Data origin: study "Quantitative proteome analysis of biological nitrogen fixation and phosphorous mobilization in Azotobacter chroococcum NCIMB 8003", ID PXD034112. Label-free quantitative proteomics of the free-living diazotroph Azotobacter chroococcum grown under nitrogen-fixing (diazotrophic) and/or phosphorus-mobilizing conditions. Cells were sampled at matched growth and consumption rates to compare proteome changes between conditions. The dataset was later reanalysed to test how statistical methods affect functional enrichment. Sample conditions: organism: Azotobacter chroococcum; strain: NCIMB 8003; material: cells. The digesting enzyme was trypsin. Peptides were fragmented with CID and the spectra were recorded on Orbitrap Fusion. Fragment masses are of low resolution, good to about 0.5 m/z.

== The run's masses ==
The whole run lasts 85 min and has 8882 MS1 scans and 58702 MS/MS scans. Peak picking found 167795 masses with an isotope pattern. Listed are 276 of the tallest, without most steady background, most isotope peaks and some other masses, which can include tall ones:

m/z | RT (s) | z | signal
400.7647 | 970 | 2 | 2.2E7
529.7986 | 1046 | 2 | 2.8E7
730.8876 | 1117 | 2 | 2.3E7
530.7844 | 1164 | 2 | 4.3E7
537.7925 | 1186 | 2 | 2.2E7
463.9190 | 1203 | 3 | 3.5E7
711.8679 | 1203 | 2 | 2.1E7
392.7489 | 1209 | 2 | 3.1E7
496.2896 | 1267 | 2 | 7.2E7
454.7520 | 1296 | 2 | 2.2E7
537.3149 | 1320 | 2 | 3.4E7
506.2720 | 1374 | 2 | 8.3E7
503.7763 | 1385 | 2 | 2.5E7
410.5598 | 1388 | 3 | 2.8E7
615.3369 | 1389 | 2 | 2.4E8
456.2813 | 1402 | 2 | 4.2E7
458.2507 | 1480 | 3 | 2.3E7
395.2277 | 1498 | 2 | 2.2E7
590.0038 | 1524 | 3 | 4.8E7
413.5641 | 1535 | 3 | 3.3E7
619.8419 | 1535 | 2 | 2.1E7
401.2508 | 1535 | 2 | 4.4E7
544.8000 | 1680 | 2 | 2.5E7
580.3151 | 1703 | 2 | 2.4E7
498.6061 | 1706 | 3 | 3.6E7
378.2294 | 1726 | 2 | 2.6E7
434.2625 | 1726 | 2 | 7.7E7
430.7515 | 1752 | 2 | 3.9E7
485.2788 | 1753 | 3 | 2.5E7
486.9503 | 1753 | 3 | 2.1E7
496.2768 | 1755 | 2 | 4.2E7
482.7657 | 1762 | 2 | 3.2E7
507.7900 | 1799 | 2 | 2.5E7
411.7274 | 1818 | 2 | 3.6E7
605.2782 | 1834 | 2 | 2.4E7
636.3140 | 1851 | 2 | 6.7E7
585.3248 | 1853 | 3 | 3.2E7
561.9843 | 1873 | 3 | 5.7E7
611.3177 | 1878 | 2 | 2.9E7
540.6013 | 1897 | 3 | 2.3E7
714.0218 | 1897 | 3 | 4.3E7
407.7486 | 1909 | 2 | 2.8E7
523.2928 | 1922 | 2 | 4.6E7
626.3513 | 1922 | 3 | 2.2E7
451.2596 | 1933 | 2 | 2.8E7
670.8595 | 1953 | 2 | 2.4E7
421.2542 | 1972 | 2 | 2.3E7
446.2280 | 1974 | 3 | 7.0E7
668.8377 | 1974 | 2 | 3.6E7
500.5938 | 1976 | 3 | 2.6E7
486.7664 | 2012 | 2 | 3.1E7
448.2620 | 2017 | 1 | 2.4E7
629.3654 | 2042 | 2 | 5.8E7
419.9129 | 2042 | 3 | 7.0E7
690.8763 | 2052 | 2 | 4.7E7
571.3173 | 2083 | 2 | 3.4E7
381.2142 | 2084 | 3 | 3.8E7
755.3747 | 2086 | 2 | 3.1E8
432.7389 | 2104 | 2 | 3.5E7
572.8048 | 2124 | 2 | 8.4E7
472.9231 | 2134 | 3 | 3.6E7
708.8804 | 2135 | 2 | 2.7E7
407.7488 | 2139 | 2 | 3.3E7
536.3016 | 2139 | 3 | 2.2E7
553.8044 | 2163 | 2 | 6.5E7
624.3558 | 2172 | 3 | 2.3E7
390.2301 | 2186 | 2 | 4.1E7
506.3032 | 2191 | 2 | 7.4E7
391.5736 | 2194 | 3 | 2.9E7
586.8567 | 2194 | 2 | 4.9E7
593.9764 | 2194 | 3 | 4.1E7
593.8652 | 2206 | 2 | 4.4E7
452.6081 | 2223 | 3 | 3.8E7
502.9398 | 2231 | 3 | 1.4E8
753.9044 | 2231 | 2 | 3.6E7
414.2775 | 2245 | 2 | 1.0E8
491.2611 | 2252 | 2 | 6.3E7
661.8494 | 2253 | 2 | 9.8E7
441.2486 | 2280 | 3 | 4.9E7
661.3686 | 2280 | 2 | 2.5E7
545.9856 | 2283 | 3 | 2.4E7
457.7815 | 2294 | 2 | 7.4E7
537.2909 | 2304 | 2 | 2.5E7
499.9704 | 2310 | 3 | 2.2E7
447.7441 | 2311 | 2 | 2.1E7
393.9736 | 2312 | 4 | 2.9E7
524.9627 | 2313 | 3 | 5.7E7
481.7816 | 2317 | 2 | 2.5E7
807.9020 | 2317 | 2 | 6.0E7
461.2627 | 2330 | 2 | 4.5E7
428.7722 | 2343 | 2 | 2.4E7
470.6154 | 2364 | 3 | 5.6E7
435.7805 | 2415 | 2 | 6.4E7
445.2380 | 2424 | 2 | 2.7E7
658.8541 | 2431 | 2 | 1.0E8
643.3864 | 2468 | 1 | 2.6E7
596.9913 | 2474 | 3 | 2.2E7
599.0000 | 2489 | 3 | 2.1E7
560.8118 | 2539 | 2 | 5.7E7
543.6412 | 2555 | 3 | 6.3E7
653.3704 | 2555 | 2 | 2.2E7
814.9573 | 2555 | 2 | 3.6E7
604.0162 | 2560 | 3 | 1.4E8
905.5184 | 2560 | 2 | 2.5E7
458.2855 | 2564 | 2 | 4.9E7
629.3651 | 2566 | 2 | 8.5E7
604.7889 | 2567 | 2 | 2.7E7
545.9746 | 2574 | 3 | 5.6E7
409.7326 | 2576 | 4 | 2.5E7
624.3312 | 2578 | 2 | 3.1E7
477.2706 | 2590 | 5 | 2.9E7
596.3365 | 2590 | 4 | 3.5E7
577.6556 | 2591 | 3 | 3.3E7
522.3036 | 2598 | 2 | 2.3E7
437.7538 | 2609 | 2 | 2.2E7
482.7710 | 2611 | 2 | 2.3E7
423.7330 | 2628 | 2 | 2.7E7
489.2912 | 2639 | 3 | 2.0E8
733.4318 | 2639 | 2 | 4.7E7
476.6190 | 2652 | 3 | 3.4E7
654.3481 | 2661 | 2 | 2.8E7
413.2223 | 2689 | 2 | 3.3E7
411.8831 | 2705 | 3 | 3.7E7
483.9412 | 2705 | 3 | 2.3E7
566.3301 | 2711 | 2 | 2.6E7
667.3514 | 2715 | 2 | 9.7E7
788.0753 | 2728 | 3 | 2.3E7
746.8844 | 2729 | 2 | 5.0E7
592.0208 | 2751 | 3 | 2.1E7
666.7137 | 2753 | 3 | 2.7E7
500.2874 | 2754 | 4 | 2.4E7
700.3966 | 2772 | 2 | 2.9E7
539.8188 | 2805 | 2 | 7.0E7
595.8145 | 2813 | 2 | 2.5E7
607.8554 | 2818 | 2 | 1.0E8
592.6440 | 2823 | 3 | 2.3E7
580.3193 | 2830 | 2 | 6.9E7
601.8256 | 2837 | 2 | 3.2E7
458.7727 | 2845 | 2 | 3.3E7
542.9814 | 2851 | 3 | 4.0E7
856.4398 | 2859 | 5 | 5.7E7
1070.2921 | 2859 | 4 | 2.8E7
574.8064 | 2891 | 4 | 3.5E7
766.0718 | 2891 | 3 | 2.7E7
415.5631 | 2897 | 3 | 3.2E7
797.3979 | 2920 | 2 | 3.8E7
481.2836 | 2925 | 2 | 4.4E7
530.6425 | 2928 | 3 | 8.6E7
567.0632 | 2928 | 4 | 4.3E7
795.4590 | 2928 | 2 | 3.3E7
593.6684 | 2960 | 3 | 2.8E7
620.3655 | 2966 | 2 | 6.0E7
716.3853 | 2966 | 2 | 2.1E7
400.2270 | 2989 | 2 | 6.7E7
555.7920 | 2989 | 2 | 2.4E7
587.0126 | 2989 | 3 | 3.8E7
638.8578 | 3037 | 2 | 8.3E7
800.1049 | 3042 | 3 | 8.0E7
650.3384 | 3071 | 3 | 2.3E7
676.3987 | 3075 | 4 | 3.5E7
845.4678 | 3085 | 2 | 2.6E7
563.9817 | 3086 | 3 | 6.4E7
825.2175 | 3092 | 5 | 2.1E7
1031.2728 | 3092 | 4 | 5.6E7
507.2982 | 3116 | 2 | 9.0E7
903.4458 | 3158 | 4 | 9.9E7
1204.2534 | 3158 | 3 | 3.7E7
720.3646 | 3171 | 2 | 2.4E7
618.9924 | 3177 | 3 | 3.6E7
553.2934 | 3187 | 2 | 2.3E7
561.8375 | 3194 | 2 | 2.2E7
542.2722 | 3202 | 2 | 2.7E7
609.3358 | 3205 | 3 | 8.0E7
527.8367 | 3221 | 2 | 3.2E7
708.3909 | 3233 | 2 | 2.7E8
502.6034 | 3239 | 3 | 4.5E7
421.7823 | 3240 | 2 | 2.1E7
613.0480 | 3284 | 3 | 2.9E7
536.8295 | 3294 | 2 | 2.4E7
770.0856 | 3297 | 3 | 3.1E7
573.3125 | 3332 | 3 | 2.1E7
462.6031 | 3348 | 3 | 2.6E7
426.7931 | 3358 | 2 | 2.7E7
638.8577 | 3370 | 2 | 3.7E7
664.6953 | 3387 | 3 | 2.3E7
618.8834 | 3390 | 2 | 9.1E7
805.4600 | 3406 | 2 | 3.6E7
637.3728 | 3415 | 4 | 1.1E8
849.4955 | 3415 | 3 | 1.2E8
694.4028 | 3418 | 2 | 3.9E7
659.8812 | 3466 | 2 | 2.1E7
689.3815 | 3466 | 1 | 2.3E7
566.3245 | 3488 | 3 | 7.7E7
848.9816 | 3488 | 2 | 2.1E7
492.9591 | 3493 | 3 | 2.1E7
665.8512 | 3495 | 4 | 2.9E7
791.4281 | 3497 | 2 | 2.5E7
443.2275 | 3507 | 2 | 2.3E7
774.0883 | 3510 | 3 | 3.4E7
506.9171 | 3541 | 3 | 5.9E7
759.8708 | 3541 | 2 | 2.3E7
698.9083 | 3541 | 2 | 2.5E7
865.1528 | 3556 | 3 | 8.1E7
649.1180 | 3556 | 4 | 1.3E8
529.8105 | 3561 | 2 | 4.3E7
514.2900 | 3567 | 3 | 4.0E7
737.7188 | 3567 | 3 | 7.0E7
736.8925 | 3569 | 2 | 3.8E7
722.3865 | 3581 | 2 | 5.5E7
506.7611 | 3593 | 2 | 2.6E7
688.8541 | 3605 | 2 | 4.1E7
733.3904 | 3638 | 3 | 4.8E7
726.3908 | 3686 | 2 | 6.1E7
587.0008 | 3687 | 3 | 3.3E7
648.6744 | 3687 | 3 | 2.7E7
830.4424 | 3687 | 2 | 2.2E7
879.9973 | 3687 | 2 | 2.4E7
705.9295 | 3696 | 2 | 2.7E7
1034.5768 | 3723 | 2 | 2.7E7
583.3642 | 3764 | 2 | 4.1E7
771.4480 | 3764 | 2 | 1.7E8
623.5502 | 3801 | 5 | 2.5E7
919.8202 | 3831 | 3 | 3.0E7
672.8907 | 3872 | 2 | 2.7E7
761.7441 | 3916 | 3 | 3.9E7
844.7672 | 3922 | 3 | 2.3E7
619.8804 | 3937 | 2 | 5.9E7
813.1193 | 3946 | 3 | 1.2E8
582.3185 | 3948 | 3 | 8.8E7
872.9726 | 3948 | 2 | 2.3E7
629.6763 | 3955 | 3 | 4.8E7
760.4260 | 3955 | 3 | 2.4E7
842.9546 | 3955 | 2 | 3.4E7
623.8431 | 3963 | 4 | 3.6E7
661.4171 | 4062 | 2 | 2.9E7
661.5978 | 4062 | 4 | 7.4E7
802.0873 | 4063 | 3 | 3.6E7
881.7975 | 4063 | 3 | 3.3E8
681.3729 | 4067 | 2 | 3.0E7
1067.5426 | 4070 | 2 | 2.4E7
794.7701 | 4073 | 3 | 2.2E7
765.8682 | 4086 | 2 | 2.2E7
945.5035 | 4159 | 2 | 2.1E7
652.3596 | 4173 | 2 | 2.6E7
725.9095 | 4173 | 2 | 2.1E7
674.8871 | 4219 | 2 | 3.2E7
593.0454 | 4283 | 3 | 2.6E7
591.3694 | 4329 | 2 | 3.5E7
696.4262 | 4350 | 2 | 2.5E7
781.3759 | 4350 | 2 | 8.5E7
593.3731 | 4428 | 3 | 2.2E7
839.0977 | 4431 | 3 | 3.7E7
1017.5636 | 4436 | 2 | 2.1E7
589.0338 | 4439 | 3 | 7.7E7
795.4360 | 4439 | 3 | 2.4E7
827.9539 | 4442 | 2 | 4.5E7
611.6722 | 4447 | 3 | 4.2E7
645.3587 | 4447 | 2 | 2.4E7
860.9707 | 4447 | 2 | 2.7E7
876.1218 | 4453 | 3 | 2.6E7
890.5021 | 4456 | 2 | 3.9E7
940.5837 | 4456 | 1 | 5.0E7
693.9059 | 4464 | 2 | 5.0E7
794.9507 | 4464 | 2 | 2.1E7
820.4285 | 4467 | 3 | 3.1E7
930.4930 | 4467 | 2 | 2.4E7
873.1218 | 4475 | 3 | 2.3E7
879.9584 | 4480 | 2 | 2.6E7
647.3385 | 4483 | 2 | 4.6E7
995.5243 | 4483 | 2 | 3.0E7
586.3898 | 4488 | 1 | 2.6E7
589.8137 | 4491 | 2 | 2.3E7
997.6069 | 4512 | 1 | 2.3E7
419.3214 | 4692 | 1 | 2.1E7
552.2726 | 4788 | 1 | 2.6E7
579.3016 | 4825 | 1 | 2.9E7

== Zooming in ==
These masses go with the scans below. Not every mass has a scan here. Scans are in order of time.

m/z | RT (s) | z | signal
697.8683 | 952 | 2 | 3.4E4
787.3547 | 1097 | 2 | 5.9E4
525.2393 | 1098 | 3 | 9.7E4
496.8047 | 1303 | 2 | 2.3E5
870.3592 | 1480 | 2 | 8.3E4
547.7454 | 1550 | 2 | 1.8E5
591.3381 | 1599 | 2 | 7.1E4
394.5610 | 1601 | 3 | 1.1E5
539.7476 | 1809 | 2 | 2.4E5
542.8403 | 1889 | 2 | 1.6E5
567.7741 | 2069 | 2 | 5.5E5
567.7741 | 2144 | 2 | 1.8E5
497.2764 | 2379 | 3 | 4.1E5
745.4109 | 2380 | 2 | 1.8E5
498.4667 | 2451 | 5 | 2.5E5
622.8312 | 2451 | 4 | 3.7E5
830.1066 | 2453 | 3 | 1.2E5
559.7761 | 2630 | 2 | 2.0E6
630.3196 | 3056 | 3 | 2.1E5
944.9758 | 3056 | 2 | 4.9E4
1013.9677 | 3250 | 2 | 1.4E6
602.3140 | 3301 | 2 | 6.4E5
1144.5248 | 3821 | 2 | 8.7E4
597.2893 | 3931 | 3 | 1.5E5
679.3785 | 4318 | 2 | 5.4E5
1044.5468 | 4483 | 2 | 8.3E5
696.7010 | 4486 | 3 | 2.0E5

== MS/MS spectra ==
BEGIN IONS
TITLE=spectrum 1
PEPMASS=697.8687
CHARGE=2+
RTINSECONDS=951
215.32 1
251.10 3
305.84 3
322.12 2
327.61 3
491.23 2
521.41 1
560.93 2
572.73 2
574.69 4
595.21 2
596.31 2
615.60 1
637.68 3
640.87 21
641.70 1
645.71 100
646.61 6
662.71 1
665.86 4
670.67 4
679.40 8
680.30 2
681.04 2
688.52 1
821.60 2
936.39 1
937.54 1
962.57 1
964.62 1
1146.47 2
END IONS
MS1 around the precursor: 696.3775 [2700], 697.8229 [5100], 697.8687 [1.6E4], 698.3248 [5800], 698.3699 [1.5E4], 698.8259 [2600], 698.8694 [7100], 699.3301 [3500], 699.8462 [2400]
Peak labels: none
Peptide matches: not identified

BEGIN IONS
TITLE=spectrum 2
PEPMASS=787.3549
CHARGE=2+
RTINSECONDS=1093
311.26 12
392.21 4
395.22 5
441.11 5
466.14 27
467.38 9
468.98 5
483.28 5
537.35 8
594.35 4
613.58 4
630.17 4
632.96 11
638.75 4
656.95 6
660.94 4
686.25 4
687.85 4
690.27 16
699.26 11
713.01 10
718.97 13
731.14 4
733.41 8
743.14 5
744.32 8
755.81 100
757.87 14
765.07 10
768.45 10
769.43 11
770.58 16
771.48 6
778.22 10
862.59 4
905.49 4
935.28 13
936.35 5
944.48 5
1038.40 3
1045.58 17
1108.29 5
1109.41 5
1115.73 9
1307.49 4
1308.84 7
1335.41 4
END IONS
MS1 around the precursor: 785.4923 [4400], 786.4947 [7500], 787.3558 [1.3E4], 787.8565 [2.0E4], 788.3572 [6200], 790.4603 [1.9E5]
Peak labels: 1307.49 y12, 718.97 y13 2+ +E, 395.22 b3 +HEQ, 537.35 b5 +AA, 392.21 y3-NH3, 905.49 b8-NH3, 466.14 b4 or y4, 778.22 prec-H2O 2+
Peptide matches:
#1 HEQAATHM[+15.9949]ADGYAR (99%)

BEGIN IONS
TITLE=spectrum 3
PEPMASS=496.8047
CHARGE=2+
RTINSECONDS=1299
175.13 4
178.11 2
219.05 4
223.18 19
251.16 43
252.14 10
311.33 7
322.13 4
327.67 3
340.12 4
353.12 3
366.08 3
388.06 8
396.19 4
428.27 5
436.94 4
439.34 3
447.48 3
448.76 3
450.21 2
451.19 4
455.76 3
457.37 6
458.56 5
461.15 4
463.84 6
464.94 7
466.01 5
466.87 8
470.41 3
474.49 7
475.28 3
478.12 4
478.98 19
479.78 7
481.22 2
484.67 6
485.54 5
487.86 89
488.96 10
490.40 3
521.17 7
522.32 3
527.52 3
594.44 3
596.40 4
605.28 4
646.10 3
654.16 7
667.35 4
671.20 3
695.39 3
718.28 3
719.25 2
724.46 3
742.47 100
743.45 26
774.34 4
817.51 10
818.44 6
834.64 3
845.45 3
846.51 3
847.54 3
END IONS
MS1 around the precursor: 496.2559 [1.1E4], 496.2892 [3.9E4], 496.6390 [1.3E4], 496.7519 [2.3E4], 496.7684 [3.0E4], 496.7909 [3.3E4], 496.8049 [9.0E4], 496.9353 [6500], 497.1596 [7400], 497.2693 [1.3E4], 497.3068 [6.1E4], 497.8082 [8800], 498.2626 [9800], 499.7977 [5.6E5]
Peak labels: 388.06 y3 +LKK, 742.47 y7, 251.16 b2 +HL, 605.28 b6, 718.28 b7 +L, 724.46 y7-H2O, 223.18 a2, 487.86 prec-H2O 2+, 743.45 y7 isotope
Peptide matches:
#1 HLPGAELKK (55%)

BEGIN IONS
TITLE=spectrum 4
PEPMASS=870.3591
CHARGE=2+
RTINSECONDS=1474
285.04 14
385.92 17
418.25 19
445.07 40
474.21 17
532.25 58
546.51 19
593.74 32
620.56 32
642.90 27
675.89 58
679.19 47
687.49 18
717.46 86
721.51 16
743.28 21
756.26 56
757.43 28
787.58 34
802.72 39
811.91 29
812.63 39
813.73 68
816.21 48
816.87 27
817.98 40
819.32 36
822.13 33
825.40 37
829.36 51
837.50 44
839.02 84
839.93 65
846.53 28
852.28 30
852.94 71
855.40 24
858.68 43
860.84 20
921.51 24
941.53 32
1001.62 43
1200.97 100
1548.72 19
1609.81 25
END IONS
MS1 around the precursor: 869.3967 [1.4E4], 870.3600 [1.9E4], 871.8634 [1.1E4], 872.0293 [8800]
Peak labels: none
Peptide matches: unassigned

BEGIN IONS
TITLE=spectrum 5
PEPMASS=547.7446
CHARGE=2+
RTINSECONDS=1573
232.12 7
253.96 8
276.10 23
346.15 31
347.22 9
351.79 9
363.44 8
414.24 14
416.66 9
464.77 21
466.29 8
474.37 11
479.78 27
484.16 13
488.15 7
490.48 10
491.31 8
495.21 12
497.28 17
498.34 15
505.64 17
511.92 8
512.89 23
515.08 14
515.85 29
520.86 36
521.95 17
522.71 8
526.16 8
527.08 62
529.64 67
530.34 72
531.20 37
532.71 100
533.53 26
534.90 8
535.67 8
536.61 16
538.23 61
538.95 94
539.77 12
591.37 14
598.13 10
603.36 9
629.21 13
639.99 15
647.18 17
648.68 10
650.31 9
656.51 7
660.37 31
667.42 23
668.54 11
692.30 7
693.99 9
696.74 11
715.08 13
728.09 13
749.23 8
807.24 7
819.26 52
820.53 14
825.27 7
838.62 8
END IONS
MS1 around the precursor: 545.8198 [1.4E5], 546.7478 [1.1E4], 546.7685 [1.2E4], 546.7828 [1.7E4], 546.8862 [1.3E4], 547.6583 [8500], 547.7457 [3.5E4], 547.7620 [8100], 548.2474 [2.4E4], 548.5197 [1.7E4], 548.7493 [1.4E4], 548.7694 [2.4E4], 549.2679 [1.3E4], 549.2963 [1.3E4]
Peak labels: 232.12 y2 +GR, 346.15 y3 +N, 603.36 y5 +AW, 819.26 y7 +SE, 276.10 b2 +M[+15.9949]Q, 749.23 b6, 538.95 prec-H2O 2+
Peptide matches:
#1 M[+15.9949]QSEAWNGR (99%)

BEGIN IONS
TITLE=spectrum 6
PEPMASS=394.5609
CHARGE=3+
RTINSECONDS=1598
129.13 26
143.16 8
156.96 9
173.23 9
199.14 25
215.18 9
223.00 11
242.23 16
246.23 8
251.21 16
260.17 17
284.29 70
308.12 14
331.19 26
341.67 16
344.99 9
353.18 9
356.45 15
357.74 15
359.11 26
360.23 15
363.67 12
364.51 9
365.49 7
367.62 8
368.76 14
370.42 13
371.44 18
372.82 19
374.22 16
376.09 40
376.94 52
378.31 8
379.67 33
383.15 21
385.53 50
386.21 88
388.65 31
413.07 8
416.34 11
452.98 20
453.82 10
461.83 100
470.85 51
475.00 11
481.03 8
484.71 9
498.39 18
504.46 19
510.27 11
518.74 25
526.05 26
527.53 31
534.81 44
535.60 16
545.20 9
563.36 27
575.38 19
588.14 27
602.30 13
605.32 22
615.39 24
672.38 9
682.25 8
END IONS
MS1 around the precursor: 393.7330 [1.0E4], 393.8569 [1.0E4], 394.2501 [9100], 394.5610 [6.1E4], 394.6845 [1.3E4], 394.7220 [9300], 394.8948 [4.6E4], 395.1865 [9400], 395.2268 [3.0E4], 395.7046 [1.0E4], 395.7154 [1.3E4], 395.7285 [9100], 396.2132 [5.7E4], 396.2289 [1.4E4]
Peak labels: 260.17 y2 +LK, 510.27 y4 +IH, 284.29 y5 2+ +G, 682.25 y6 +D, 341.67 y6 2+, 470.85 y8 2+ +EE, 534.81 y9 2+ +K, 615.39 b5, 672.38 b6 +G, 461.83 b8 2+ +IH, 129.13 y1-H2O, 353.18 b3-H2O, 242.23 b2 or y2-H2O, 388.65 prec-H2O 3+
Peptide matches:
#1 LKEEDGIHLK (99%)

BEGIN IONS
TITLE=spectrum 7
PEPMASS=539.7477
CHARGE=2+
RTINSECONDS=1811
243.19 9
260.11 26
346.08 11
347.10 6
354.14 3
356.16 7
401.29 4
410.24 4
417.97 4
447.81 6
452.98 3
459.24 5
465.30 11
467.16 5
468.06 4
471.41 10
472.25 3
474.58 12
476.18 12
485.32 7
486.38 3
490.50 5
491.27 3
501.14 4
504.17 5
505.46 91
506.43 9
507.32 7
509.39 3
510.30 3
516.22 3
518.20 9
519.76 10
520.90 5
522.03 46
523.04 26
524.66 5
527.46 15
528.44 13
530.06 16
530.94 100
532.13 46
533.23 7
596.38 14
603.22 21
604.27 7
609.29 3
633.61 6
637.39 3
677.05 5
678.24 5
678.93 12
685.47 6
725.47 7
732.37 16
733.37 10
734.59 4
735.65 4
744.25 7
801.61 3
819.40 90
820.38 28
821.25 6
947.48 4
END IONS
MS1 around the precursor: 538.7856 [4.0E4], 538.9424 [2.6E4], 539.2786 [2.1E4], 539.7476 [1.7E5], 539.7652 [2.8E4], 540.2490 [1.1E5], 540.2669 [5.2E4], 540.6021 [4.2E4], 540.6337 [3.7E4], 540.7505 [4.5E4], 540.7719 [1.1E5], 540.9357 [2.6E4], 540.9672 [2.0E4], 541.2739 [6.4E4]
Relative to scan 5, this peptide measures about 15.99 Da lighter. Shared peaks include that scan's y3, y5 and y7. Moved by the same mass: scan 5's b2 to 260.11.
Peak labels: 346.08 y3 +NGR, 603.22 y5 +AW, 732.37 y6 +E, 819.40 y7 +S, 410.24 y7 2+, 947.48 y8 +Q, 260.11 b2 +MQ, 476.18 b4 +SE, 465.30 y8-H2O 2+, 243.19 b2-NH3, 459.24 b4-NH3, 530.94 prec-H2O 2+, 604.27 y5 isotope, 820.38 y7 isotope
Peptide matches:
#1 MQSEAWNGR (99%)

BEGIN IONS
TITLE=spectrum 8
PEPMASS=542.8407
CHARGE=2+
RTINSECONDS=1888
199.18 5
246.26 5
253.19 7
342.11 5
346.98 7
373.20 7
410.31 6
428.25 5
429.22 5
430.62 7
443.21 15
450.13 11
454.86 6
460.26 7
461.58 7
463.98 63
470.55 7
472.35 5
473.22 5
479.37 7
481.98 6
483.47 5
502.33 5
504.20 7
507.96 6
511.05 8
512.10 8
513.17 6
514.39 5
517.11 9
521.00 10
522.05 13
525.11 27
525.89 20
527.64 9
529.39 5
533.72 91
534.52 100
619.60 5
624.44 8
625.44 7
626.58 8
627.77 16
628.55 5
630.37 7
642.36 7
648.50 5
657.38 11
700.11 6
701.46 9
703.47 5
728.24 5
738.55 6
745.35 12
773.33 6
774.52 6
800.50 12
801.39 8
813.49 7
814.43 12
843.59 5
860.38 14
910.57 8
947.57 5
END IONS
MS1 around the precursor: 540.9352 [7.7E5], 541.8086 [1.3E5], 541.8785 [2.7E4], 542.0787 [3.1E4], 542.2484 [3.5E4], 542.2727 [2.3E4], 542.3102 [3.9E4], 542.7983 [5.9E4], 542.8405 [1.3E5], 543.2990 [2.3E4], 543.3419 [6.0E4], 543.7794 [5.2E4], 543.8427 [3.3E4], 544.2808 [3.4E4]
Peak labels: 246.26 y2 +AR, 460.26 y4 +LT, 630.37 y6 +GI, 701.46 y7 +A, 800.50 y8 +V, 738.55 b7, 910.57 b9 +TA, 443.21 y4-NH3, 533.72 prec-H2O 2+, 801.39 y8 isotope
Peptide matches:
#1 QRVAGILTAR (99%)

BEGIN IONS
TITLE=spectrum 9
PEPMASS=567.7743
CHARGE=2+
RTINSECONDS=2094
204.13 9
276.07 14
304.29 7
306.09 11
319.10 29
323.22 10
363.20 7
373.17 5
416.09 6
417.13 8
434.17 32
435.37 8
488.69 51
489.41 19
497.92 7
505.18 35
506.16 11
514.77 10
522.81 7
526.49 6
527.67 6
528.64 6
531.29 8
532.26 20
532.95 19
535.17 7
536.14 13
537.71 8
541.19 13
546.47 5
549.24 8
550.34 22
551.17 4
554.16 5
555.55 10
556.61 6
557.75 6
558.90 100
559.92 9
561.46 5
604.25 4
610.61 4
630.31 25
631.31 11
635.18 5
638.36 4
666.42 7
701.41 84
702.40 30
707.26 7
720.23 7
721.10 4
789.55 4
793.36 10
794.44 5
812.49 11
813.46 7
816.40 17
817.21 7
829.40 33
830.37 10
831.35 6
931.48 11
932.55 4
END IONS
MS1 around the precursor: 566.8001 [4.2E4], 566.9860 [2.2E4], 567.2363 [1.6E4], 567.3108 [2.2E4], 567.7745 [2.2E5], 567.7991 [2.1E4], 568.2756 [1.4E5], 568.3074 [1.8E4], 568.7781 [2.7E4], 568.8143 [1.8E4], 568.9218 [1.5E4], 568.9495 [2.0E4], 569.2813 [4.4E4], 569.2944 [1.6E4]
Peak labels: 204.13 y2 +GK, 319.10 y3 +D, 505.18 y4 +W, 604.25 y5 +V, 701.41 y6 +P, 829.40 y7 +Q, 488.69 y8 2+ +M[+15.9949], 532.26 y9 2+ +S, 306.09 b3 +ASM[+15.9949], 434.17 b4 +Q, 531.29 b5 +P, 630.31 b6 +V, 816.40 b7 +W, 931.48 b8 +D, 416.09 b4-H2O, 417.13 b4-NH3, 558.90 prec-H2O 2+, 506.16 y4 isotope, 631.31 b6 isotope, 702.40 y6 isotope, 817.21 b7 isotope, 830.37 y7 isotope, 932.55 b8 isotope
Peptide matches:
#1 ASM[+15.9949]QPVWDGK (99%)

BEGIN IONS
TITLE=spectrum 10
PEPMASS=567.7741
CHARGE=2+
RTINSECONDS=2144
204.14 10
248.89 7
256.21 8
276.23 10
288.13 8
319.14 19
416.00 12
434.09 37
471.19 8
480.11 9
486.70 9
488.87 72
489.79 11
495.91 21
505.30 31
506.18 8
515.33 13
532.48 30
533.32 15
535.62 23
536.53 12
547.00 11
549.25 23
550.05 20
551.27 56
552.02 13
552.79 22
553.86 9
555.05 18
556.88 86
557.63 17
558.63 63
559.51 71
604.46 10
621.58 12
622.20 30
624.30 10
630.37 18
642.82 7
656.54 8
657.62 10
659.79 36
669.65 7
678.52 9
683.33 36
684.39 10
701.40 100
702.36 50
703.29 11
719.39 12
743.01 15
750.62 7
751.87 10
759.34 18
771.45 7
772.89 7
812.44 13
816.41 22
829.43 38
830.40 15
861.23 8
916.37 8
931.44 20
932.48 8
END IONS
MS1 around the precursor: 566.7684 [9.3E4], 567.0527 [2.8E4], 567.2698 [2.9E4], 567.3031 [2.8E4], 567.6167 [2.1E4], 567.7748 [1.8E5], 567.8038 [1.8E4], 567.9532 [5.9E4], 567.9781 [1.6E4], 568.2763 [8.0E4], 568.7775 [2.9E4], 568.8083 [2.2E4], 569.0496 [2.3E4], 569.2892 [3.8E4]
Same precursor as scan 9. The peaks in common include scan 9's y2, y3, y4, y5, y6, y7, y8 2+ and y9 2+.
Peak labels: 204.14 y2 +GK, 319.14 y3 +D, 505.30 y4 +W, 604.46 y5 +V, 701.40 y6 +P, 829.43 y7 +Q, 488.87 y8 2+ +M[+15.9949], 532.48 y9 2+ +S, 434.09 b4, 630.37 b6 +PV, 816.41 b7 +W, 931.44 b8 +D, 812.44 y7-NH3, 288.13 b3-H2O, 558.63 prec-H2O 2+, 506.18 y4 isotope, 702.36 y6 isotope, 830.40 y7 isotope, 932.48 b8 isotope
Peptide matches:
#1 ASM[+15.9949]QPVWDGK (99%)

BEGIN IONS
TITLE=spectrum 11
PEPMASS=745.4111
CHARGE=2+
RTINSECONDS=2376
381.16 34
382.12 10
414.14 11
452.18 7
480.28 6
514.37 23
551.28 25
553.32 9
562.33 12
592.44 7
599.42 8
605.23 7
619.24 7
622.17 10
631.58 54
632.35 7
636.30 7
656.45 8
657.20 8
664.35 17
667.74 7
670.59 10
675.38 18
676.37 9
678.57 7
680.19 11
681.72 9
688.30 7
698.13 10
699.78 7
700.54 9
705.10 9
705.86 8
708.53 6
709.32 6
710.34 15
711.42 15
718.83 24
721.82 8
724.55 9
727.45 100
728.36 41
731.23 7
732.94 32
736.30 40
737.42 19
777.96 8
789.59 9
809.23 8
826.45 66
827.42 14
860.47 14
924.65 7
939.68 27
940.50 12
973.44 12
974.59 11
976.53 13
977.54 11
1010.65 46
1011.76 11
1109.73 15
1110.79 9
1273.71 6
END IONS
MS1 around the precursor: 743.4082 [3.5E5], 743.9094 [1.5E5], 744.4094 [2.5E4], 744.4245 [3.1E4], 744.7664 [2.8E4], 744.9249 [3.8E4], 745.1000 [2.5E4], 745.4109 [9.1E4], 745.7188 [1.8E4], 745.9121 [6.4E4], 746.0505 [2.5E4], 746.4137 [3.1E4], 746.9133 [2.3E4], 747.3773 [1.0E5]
Peak labels: 514.37 y5, 727.45 y7 +GR, 826.45 y8 +V, 939.68 y9 +I, 1010.65 y10 +A, 1109.73 y11 +V, 381.16 b3 +C[+57.0215]GY, 480.28 b4 +V, 551.28 b5 +A, 664.35 b6 +I, 976.53 b9 +VGR, 452.18 a4, 636.30 a6, 736.30 prec-H2O 2+, 382.12 b3 isotope, 728.36 y7 isotope, 827.42 y8 isotope, 940.50 y9 isotope, 1011.76 y10 isotope, 1110.79 y11 isotope
Peptide matches:
#1 C[+57.0215]GYVAIVGRPNVGK (99%)

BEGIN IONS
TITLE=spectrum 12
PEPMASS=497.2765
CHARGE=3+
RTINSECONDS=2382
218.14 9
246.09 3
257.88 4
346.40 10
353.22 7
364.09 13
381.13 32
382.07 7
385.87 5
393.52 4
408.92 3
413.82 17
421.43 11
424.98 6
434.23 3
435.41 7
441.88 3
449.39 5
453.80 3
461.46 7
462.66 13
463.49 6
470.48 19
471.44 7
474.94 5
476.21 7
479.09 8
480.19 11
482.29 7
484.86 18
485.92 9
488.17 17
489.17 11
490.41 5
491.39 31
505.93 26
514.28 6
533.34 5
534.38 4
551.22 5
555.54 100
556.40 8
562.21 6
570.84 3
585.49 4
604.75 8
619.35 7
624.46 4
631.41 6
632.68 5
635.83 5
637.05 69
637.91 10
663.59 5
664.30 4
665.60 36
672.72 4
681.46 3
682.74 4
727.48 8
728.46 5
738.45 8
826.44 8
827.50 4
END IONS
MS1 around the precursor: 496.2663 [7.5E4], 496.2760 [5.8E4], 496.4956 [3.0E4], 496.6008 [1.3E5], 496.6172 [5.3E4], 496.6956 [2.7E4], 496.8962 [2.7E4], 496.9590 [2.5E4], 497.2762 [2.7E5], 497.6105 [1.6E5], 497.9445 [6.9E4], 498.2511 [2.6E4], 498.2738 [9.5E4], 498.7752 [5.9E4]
The same neutral mass as scan 11, in a different charge state and at about the same time. The peaks in common include that scan's b3, b4, b5, b6, y5, y7 and y8.
Peak labels: 514.28 y5, 727.48 y7 +GR, 826.44 y8 +V, 413.82 y8 2+, 470.48 y9 2+ +I, 505.93 y10 2+ +A, 555.54 y11 2+ +V, 637.05 y12 2+ +Y, 665.60 y13 2+ +G, 218.14 b2 +C[+57.0215]G, 381.13 b3 +Y, 480.19 b4 +V, 551.22 b5 +A, 664.30 b6 +I, 353.22 a3, 364.09 y7 2+ or b3-NH3, 491.39 prec-H2O 3+, 382.07 b3 isotope, 728.46 y7 isotope, 827.50 y8 isotope
Peptide matches:
#1 C[+57.0215]GYVAIVGRPNVGK (99%)

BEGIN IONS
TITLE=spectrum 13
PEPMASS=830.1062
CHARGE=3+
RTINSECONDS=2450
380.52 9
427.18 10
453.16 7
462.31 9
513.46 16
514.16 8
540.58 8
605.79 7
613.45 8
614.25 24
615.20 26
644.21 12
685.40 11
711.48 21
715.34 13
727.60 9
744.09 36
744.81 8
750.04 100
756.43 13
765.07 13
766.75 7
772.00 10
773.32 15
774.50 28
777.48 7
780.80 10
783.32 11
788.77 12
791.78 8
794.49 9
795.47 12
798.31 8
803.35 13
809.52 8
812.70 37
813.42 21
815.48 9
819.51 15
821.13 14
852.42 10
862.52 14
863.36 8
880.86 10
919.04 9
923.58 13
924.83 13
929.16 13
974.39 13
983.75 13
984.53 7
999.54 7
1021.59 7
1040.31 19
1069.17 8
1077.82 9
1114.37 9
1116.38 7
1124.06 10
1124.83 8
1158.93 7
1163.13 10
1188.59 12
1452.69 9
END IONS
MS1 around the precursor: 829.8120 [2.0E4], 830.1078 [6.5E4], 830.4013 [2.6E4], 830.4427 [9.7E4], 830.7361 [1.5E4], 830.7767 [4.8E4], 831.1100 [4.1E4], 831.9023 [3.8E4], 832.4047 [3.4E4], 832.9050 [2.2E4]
Peak labels: 614.25 y6, 715.34 y7 +T, 852.42 y8 +H, 923.58 y9 +A, 462.31 y9 2+, 862.52 y16 2+, 919.04 y17 2+ +L, 983.75 y18 2+ +E, 1040.31 y19 2+ +I, 1124.06 y21 2+ +PA, 750.04 y21 3+, 783.32 b15 2+, 774.50 b15-H2O 2+, 929.16 b18-H2O 2+, 1188.59 y23 2+ or a12
Peptide matches:
#1 IGAPAIELHTGRYADAHTPAEAAR (90%)

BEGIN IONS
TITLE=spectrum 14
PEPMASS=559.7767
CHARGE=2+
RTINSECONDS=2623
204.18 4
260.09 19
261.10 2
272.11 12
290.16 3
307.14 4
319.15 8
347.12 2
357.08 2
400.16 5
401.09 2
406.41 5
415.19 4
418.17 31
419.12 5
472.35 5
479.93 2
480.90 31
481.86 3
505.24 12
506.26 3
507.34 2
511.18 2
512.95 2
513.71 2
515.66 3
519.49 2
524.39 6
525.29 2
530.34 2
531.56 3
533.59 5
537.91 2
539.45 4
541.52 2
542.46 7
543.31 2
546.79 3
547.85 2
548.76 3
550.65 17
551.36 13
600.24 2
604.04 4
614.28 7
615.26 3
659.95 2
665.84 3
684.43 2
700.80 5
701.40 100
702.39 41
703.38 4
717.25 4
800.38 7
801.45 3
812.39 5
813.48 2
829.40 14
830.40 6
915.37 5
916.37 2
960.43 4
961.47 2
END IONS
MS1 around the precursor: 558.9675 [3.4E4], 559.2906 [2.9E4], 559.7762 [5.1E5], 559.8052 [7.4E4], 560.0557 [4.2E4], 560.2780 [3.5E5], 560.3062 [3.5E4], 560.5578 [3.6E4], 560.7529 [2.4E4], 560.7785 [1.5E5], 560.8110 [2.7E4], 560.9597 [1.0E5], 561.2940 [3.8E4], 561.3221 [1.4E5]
Relative to scan 10, this peptide measures about 15.99 Da lighter. The peaks in common include that scan's y2, y3, y4, y6 and y7. Moved by the same mass, divided by the ion's charge: that scan's b4 to 418.17, b6 to 614.28, b7 to 800.38, b8 to 915.37, y8 2+ to 480.90.
Peak labels: 204.18 y2 +GK, 319.15 y3 +D, 505.24 y4 +W, 701.40 y6 +PV, 829.40 y7 +Q, 415.19 y7 2+, 960.43 y8 +M, 480.90 y8 2+, 290.16 b3 +ASM, 418.17 b4 +Q, 614.28 b6 +PV, 800.38 b7 +W, 915.37 b8 +D, 812.39 y7-NH3, 272.11 b3-H2O, 400.16 b4-H2O, 550.65 prec-H2O 2+, 419.12 b4 isotope, 506.26 y4 isotope, 615.26 b6 isotope, 702.39 y6 isotope, 801.45 b7 isotope, 813.48 y7-NH3 isotope, 830.40 y7 isotope, 916.37 b8 isotope, 961.47 y8 isotope
Peptide matches:
#1 ASMQPVWDGK (99%)

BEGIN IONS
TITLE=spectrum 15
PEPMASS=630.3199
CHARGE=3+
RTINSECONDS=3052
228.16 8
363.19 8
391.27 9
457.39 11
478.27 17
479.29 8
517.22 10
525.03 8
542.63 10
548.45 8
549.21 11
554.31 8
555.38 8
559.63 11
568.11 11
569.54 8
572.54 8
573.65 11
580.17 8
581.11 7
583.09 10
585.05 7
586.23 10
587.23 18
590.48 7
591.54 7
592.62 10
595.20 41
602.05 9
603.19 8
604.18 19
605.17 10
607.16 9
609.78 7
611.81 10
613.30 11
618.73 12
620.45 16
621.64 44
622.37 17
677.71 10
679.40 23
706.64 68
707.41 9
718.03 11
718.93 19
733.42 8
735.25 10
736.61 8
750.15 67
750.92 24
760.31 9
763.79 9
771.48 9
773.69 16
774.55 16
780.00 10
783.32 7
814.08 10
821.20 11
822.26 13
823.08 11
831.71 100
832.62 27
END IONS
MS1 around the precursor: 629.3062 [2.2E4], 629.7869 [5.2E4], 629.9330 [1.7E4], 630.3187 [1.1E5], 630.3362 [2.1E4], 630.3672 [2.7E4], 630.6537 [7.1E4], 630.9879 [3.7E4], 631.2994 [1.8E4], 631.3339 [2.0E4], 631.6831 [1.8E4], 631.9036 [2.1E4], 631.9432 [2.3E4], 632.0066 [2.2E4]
Peak labels: 548.45 y4, 706.64 y12 2+, 750.15 y13 2+ +S, 831.71 y14 2+ +Y, 228.16 b3 +GGI, 391.27 b4 +Y, 478.27 b5 +S, 622.37 b7 +GS, 607.16 b12 2+
Peptide matches:
#1 GGIYSGSPLDHQEPYLR (99%)

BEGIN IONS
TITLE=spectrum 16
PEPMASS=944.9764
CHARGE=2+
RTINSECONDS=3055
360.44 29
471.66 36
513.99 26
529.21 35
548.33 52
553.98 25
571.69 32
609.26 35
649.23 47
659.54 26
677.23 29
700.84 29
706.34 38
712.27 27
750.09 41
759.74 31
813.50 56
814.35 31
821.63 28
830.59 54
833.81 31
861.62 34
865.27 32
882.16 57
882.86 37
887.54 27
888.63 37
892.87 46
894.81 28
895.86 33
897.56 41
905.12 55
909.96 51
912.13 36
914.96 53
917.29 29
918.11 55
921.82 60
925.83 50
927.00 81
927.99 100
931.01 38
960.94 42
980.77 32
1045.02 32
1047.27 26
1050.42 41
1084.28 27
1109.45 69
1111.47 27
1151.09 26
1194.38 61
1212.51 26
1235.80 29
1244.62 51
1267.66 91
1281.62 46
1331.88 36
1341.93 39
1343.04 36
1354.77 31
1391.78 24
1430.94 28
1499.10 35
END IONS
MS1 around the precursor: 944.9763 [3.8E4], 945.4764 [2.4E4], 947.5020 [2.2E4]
Same neutral mass as scan 15, at another charge and at about the same time. Recurring here: that scan's y4, y12 2+ and y13 2+.
Peak labels: 548.33 y4, 677.23 y5 +E, 529.21 y8 2+ +DHQ, 1267.66 y10 +PL, 1354.77 y11 +S, 706.34 y12 2+ +G, 750.09 y13 2+ +S, 1084.28 b11, 1212.51 b12 +Q
Peptide matches:
#1 GGIYSGSPLDHQEPYLR (99%)

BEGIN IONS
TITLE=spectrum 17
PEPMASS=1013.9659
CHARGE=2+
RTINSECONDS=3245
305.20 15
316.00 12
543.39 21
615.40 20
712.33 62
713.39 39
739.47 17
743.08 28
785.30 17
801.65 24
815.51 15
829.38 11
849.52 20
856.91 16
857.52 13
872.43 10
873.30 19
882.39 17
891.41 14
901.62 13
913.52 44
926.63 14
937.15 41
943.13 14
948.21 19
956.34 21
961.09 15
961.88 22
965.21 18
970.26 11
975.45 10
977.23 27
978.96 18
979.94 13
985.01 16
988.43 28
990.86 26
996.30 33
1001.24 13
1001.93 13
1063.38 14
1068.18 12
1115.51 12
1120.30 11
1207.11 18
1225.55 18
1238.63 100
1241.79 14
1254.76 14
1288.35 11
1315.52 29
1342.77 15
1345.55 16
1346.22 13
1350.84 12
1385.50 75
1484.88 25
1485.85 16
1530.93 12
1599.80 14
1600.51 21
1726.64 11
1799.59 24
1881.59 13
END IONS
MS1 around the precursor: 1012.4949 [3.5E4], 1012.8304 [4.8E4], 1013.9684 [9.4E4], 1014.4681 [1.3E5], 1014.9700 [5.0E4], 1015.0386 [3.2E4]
Peak labels: 305.20 y3 +TGK, 615.40 y5 +FY, 712.33 y6 +P, 849.52 y7 +H, 1225.55 y10 +SEC[+57.0215], 1385.50 y11 +C[+57.0215], 1484.88 y12 +V, 743.08 y12 2+, 1599.80 y13 +D, 856.91 y14 2+ +I, 1799.59 y15 +S, 543.39 b5, 1315.52 b11, 785.30 b7-NH3, 872.43 b8-NH3, 1485.85 y12 isotope
Peptide matches:
#1 NISIDVC[+57.0215]SEC[+57.0215]HPFYTGK (35%)
#2 NLSIDVC[+57.0215]SEC[+57.0215]HPFYTGK (35%)
#3 NISLDVC[+57.0215]SEC[+57.0215]HPFYTGK (10%)
#4 NLSLDVC[+57.0215]SEC[+57.0215]HPFYTGK (10%)
Mass alone cannot separate the I and L versions.

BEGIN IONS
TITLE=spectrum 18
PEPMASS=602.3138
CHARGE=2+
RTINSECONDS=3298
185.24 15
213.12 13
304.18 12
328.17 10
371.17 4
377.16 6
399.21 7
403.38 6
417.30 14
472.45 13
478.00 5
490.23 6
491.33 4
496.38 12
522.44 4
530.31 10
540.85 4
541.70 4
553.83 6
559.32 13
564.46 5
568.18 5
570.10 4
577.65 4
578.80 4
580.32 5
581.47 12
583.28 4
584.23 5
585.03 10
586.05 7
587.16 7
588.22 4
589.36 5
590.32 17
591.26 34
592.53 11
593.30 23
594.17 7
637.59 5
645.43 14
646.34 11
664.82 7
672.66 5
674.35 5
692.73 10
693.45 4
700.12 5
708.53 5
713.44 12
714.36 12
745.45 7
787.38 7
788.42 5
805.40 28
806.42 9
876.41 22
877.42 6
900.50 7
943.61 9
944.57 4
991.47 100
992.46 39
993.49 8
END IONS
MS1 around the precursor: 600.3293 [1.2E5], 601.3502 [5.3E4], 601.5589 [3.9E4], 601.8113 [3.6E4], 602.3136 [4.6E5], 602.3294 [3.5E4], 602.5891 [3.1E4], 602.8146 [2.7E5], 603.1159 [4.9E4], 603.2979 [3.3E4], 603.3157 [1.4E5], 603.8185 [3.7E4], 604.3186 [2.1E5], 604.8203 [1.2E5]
Peak labels: 304.18 y2 +ER, 417.30 y3 +I, 530.31 y4 +L, 645.43 y5 +D, 805.40 y6 +C[+57.0215], 403.38 y6 2+, 876.41 y7 +A, 991.47 y8 +D, 496.38 y8 2+, 213.12 b2 +LV, 328.17 b3 +D, 559.32 b5 +AC[+57.0215], 674.35 b6 +D, 900.50 b8 +LI, 185.24 a2, 371.17 a4, 593.30 prec-H2O 2+, 806.42 y6 isotope, 877.42 y7 isotope, 992.46 y8 isotope
Peptide matches:
#1 LVDAC[+57.0215]DLIER (99%)

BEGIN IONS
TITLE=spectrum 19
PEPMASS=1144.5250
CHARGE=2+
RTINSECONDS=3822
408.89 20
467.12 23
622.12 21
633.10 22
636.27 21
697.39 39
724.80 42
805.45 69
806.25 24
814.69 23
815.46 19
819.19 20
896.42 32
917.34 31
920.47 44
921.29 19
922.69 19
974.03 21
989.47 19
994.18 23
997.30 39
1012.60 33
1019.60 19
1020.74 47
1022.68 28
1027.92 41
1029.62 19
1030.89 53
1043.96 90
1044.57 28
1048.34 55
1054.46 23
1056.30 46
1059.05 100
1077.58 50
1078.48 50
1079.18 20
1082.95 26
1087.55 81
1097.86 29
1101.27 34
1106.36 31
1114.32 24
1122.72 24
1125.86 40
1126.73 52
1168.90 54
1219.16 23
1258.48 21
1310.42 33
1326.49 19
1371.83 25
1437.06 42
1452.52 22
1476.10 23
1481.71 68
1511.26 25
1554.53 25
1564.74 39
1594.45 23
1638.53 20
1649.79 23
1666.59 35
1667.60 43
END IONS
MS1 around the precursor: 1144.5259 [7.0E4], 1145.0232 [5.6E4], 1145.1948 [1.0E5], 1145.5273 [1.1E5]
Peak labels: 805.45 y8, 920.47 y9 +D, 1019.60 y10 +V, 1106.36 y11 +S, 1310.42 y13 +FG, 1481.71 y15 +GN, 1666.59 y17 +GQ, 622.12 b5, 1649.79 y17-NH3, 921.29 y9 isotope, 1667.60 y17 isotope
Peptide matches:
#1 YMLVDGQGNFGSVDGDNAAAMR (90%)

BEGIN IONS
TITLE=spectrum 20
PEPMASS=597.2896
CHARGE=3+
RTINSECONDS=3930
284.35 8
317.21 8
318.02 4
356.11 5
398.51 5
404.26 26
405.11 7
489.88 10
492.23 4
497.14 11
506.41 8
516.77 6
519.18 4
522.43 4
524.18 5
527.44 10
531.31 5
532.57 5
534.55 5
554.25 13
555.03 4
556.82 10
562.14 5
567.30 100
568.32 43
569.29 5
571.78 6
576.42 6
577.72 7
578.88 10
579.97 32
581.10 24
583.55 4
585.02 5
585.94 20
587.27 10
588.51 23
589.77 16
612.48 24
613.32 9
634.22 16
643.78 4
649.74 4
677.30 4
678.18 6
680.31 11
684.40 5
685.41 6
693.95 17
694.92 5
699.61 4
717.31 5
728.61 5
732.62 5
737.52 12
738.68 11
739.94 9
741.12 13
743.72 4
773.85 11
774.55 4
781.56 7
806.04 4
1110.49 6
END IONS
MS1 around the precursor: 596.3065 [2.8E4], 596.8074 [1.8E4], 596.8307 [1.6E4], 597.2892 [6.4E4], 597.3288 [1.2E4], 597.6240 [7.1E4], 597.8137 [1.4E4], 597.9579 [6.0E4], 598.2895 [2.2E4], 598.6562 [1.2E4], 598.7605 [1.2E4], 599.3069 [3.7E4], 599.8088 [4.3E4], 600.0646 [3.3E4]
Peak labels: 317.21 y3 +AAR, 404.26 y4 +S, 567.30 y5 +Y, 680.31 y6 +I, 527.44 b8 2+, 1110.49 b9 +G, 612.48 b10 2+ +I, 693.95 b11 2+ +Y, 737.52 b12 2+ or y7, 405.11 y4 isotope, 568.32 y5 isotope
Peptide matches:
#1 ERWFGFDDGIYSAAR (90%)

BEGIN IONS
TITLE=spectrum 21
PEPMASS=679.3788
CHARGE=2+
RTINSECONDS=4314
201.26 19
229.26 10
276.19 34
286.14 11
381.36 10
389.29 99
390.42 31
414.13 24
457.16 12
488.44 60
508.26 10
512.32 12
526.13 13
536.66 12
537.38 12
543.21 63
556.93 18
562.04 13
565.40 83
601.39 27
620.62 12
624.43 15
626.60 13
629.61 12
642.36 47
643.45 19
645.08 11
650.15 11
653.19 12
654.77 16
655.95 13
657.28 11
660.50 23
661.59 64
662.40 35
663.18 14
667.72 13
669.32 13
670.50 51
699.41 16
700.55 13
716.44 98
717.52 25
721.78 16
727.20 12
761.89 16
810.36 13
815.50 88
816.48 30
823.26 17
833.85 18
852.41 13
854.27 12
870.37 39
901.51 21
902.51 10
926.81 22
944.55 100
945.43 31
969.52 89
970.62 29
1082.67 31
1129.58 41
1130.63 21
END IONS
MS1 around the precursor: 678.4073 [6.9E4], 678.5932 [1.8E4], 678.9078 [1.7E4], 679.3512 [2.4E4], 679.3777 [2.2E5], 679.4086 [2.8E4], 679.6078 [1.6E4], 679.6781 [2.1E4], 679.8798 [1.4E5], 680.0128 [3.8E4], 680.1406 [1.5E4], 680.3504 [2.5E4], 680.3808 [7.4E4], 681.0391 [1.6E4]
Peak labels: 276.19 y2 +TR, 389.29 y3 +I, 488.44 y4 +V, 601.39 y5 +L, 716.44 y6 +D, 815.50 y7 +V, 944.55 y8 +E, 1129.58 y10 +GQ, 565.40 y10 2+, 229.26 b2 +DL, 286.14 b3 +G, 414.13 b4 +Q, 543.21 b5 +E, 642.36 b6 +V, 870.37 b8 +DL, 969.52 b9 +V, 1082.67 b10 +I, 699.41 y6-NH3, 526.13 b5-NH3, 852.41 b8-H2O, 670.50 prec-H2O 2+, 390.42 y3 isotope, 643.45 b6 isotope, 717.52 y6 isotope, 816.48 y7 isotope, 945.43 y8 isotope, 970.62 b9 isotope, 1130.63 y10 isotope
Peptide matches:
#1 DLGQEVDLVITR (95%)

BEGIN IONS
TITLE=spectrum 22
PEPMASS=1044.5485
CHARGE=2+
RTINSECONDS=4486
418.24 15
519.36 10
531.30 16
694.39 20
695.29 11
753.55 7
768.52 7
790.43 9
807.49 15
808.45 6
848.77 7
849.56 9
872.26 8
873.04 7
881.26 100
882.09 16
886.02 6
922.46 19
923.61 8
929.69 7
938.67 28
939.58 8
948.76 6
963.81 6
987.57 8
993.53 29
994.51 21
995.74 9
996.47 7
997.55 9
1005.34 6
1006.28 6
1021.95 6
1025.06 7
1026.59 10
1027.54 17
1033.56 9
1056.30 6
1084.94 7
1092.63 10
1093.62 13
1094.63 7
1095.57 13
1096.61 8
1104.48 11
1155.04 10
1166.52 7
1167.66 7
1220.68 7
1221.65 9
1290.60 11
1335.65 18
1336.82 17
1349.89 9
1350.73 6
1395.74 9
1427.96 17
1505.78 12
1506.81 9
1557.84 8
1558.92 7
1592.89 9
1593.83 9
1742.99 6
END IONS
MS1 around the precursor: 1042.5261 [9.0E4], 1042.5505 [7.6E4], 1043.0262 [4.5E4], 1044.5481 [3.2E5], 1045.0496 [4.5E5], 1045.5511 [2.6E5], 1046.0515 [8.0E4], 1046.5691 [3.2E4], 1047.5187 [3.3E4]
Peak labels: 418.24 y4, 531.30 y5 +L, 694.39 y6 +Y, 807.49 y7 +L, 922.46 y8 +D, 993.53 y9 +A, 1092.63 y10 +V, 1220.68 y11 +Q, 1335.65 y12 +D, 1505.78 y14 +GL, 1592.89 y15 +S, 881.26 y17 2+ +PA, 938.67 y18 2+ +D, 996.47 b10, 1095.57 b11 +V, 1166.52 b12 +A, 1557.84 b15 +DLY, 790.43 y7-NH3, 1742.99 y17-H2O, 695.29 y6 isotope, 808.45 y7 isotope, 923.61 y8 isotope, 994.51 y9 isotope, 1096.61 b11 isotope, 1336.82 y12 isotope, 1506.81 y14 isotope, 1558.92 b15 isotope, 1593.83 y15 isotope
Peptide matches:
#1 VIDPASGLDQVADLYLADGR (99%)

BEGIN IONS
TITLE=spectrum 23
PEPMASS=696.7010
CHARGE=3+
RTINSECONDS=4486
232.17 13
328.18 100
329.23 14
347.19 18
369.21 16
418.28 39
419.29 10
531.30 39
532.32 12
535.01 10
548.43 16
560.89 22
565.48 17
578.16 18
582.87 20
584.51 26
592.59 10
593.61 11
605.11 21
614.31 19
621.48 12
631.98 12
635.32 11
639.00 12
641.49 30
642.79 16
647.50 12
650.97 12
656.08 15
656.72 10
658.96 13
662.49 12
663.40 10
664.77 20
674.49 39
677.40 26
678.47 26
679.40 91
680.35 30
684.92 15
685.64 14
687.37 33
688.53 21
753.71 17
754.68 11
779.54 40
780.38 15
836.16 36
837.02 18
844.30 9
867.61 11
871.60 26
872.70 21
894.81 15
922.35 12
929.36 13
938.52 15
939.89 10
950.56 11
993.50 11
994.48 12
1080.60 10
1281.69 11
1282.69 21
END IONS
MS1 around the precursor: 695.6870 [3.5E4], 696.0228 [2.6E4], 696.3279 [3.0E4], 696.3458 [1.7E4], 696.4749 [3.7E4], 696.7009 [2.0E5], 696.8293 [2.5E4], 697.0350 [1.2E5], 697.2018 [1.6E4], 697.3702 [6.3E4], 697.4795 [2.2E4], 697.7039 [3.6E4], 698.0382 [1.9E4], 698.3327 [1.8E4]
Same neutral mass as scan 22, at another charge and at about the same time. Shared peaks include that scan's y4, y5, y8, y9 and y18 2+.
Peak labels: 232.17 y2 +GR, 347.19 y3 +D, 418.28 y4 +A, 531.30 y5 +L, 922.35 y8 +DLY, 993.50 y9 +A, 753.71 y14 2+, 938.52 y18 2+, 328.18 b3 +VID, 548.43 b11 2+, 1281.69 b13 +AD, 641.49 b13 2+, 779.54 b15 2+ +LY, 836.16 b16 2+ +L, 871.60 b17 2+ +A, 419.29 y4 isotope, 532.32 y5 isotope
Peptide matches:
#1 VIDPASGLDQVADLYLADGR (99%)

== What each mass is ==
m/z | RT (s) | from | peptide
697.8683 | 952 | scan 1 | unassigned
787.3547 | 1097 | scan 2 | HEQAATHM[+15.9949]ADGYAR
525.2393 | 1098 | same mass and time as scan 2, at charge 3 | HEQAATHM[+15.9949]ADGYAR
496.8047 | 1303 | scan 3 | HLPGAELKK (uncertain)
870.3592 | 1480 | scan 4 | unassigned
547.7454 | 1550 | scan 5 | M[+15.9949]QSEAWNGR
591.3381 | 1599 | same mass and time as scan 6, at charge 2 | LKEEDGIHLK
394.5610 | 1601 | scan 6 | LKEEDGIHLK
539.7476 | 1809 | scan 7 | MQSEAWNGR
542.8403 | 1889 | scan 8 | QRVAGILTAR
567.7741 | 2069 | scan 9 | ASM[+15.9949]QPVWDGK
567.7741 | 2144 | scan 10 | ASM[+15.9949]QPVWDGK
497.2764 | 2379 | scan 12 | C[+57.0215]GYVAIVGRPNVGK
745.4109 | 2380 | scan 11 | C[+57.0215]GYVAIVGRPNVGK
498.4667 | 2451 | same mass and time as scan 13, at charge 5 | IGAPAIELHTGRYADAHTPAEAAR
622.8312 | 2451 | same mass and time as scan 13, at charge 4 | IGAPAIELHTGRYADAHTPAEAAR
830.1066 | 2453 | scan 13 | IGAPAIELHTGRYADAHTPAEAAR
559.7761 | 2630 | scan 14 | ASMQPVWDGK
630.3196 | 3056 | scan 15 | GGIYSGSPLDHQEPYLR
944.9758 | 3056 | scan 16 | GGIYSGSPLDHQEPYLR
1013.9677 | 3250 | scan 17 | NISIDVC[+57.0215]SEC[+57.0215]HPFYTGK (I or L uncertain)
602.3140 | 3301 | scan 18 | LVDAC[+57.0215]DLIER
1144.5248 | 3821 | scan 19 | YMLVDGQGNFGSVDGDNAAAMR
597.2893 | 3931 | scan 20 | ERWFGFDDGIYSAAR
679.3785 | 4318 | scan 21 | DLGQEVDLVITR
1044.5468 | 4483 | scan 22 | VIDPASGLDQVADLYLADGR
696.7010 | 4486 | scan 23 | VIDPASGLDQVADLYLADGR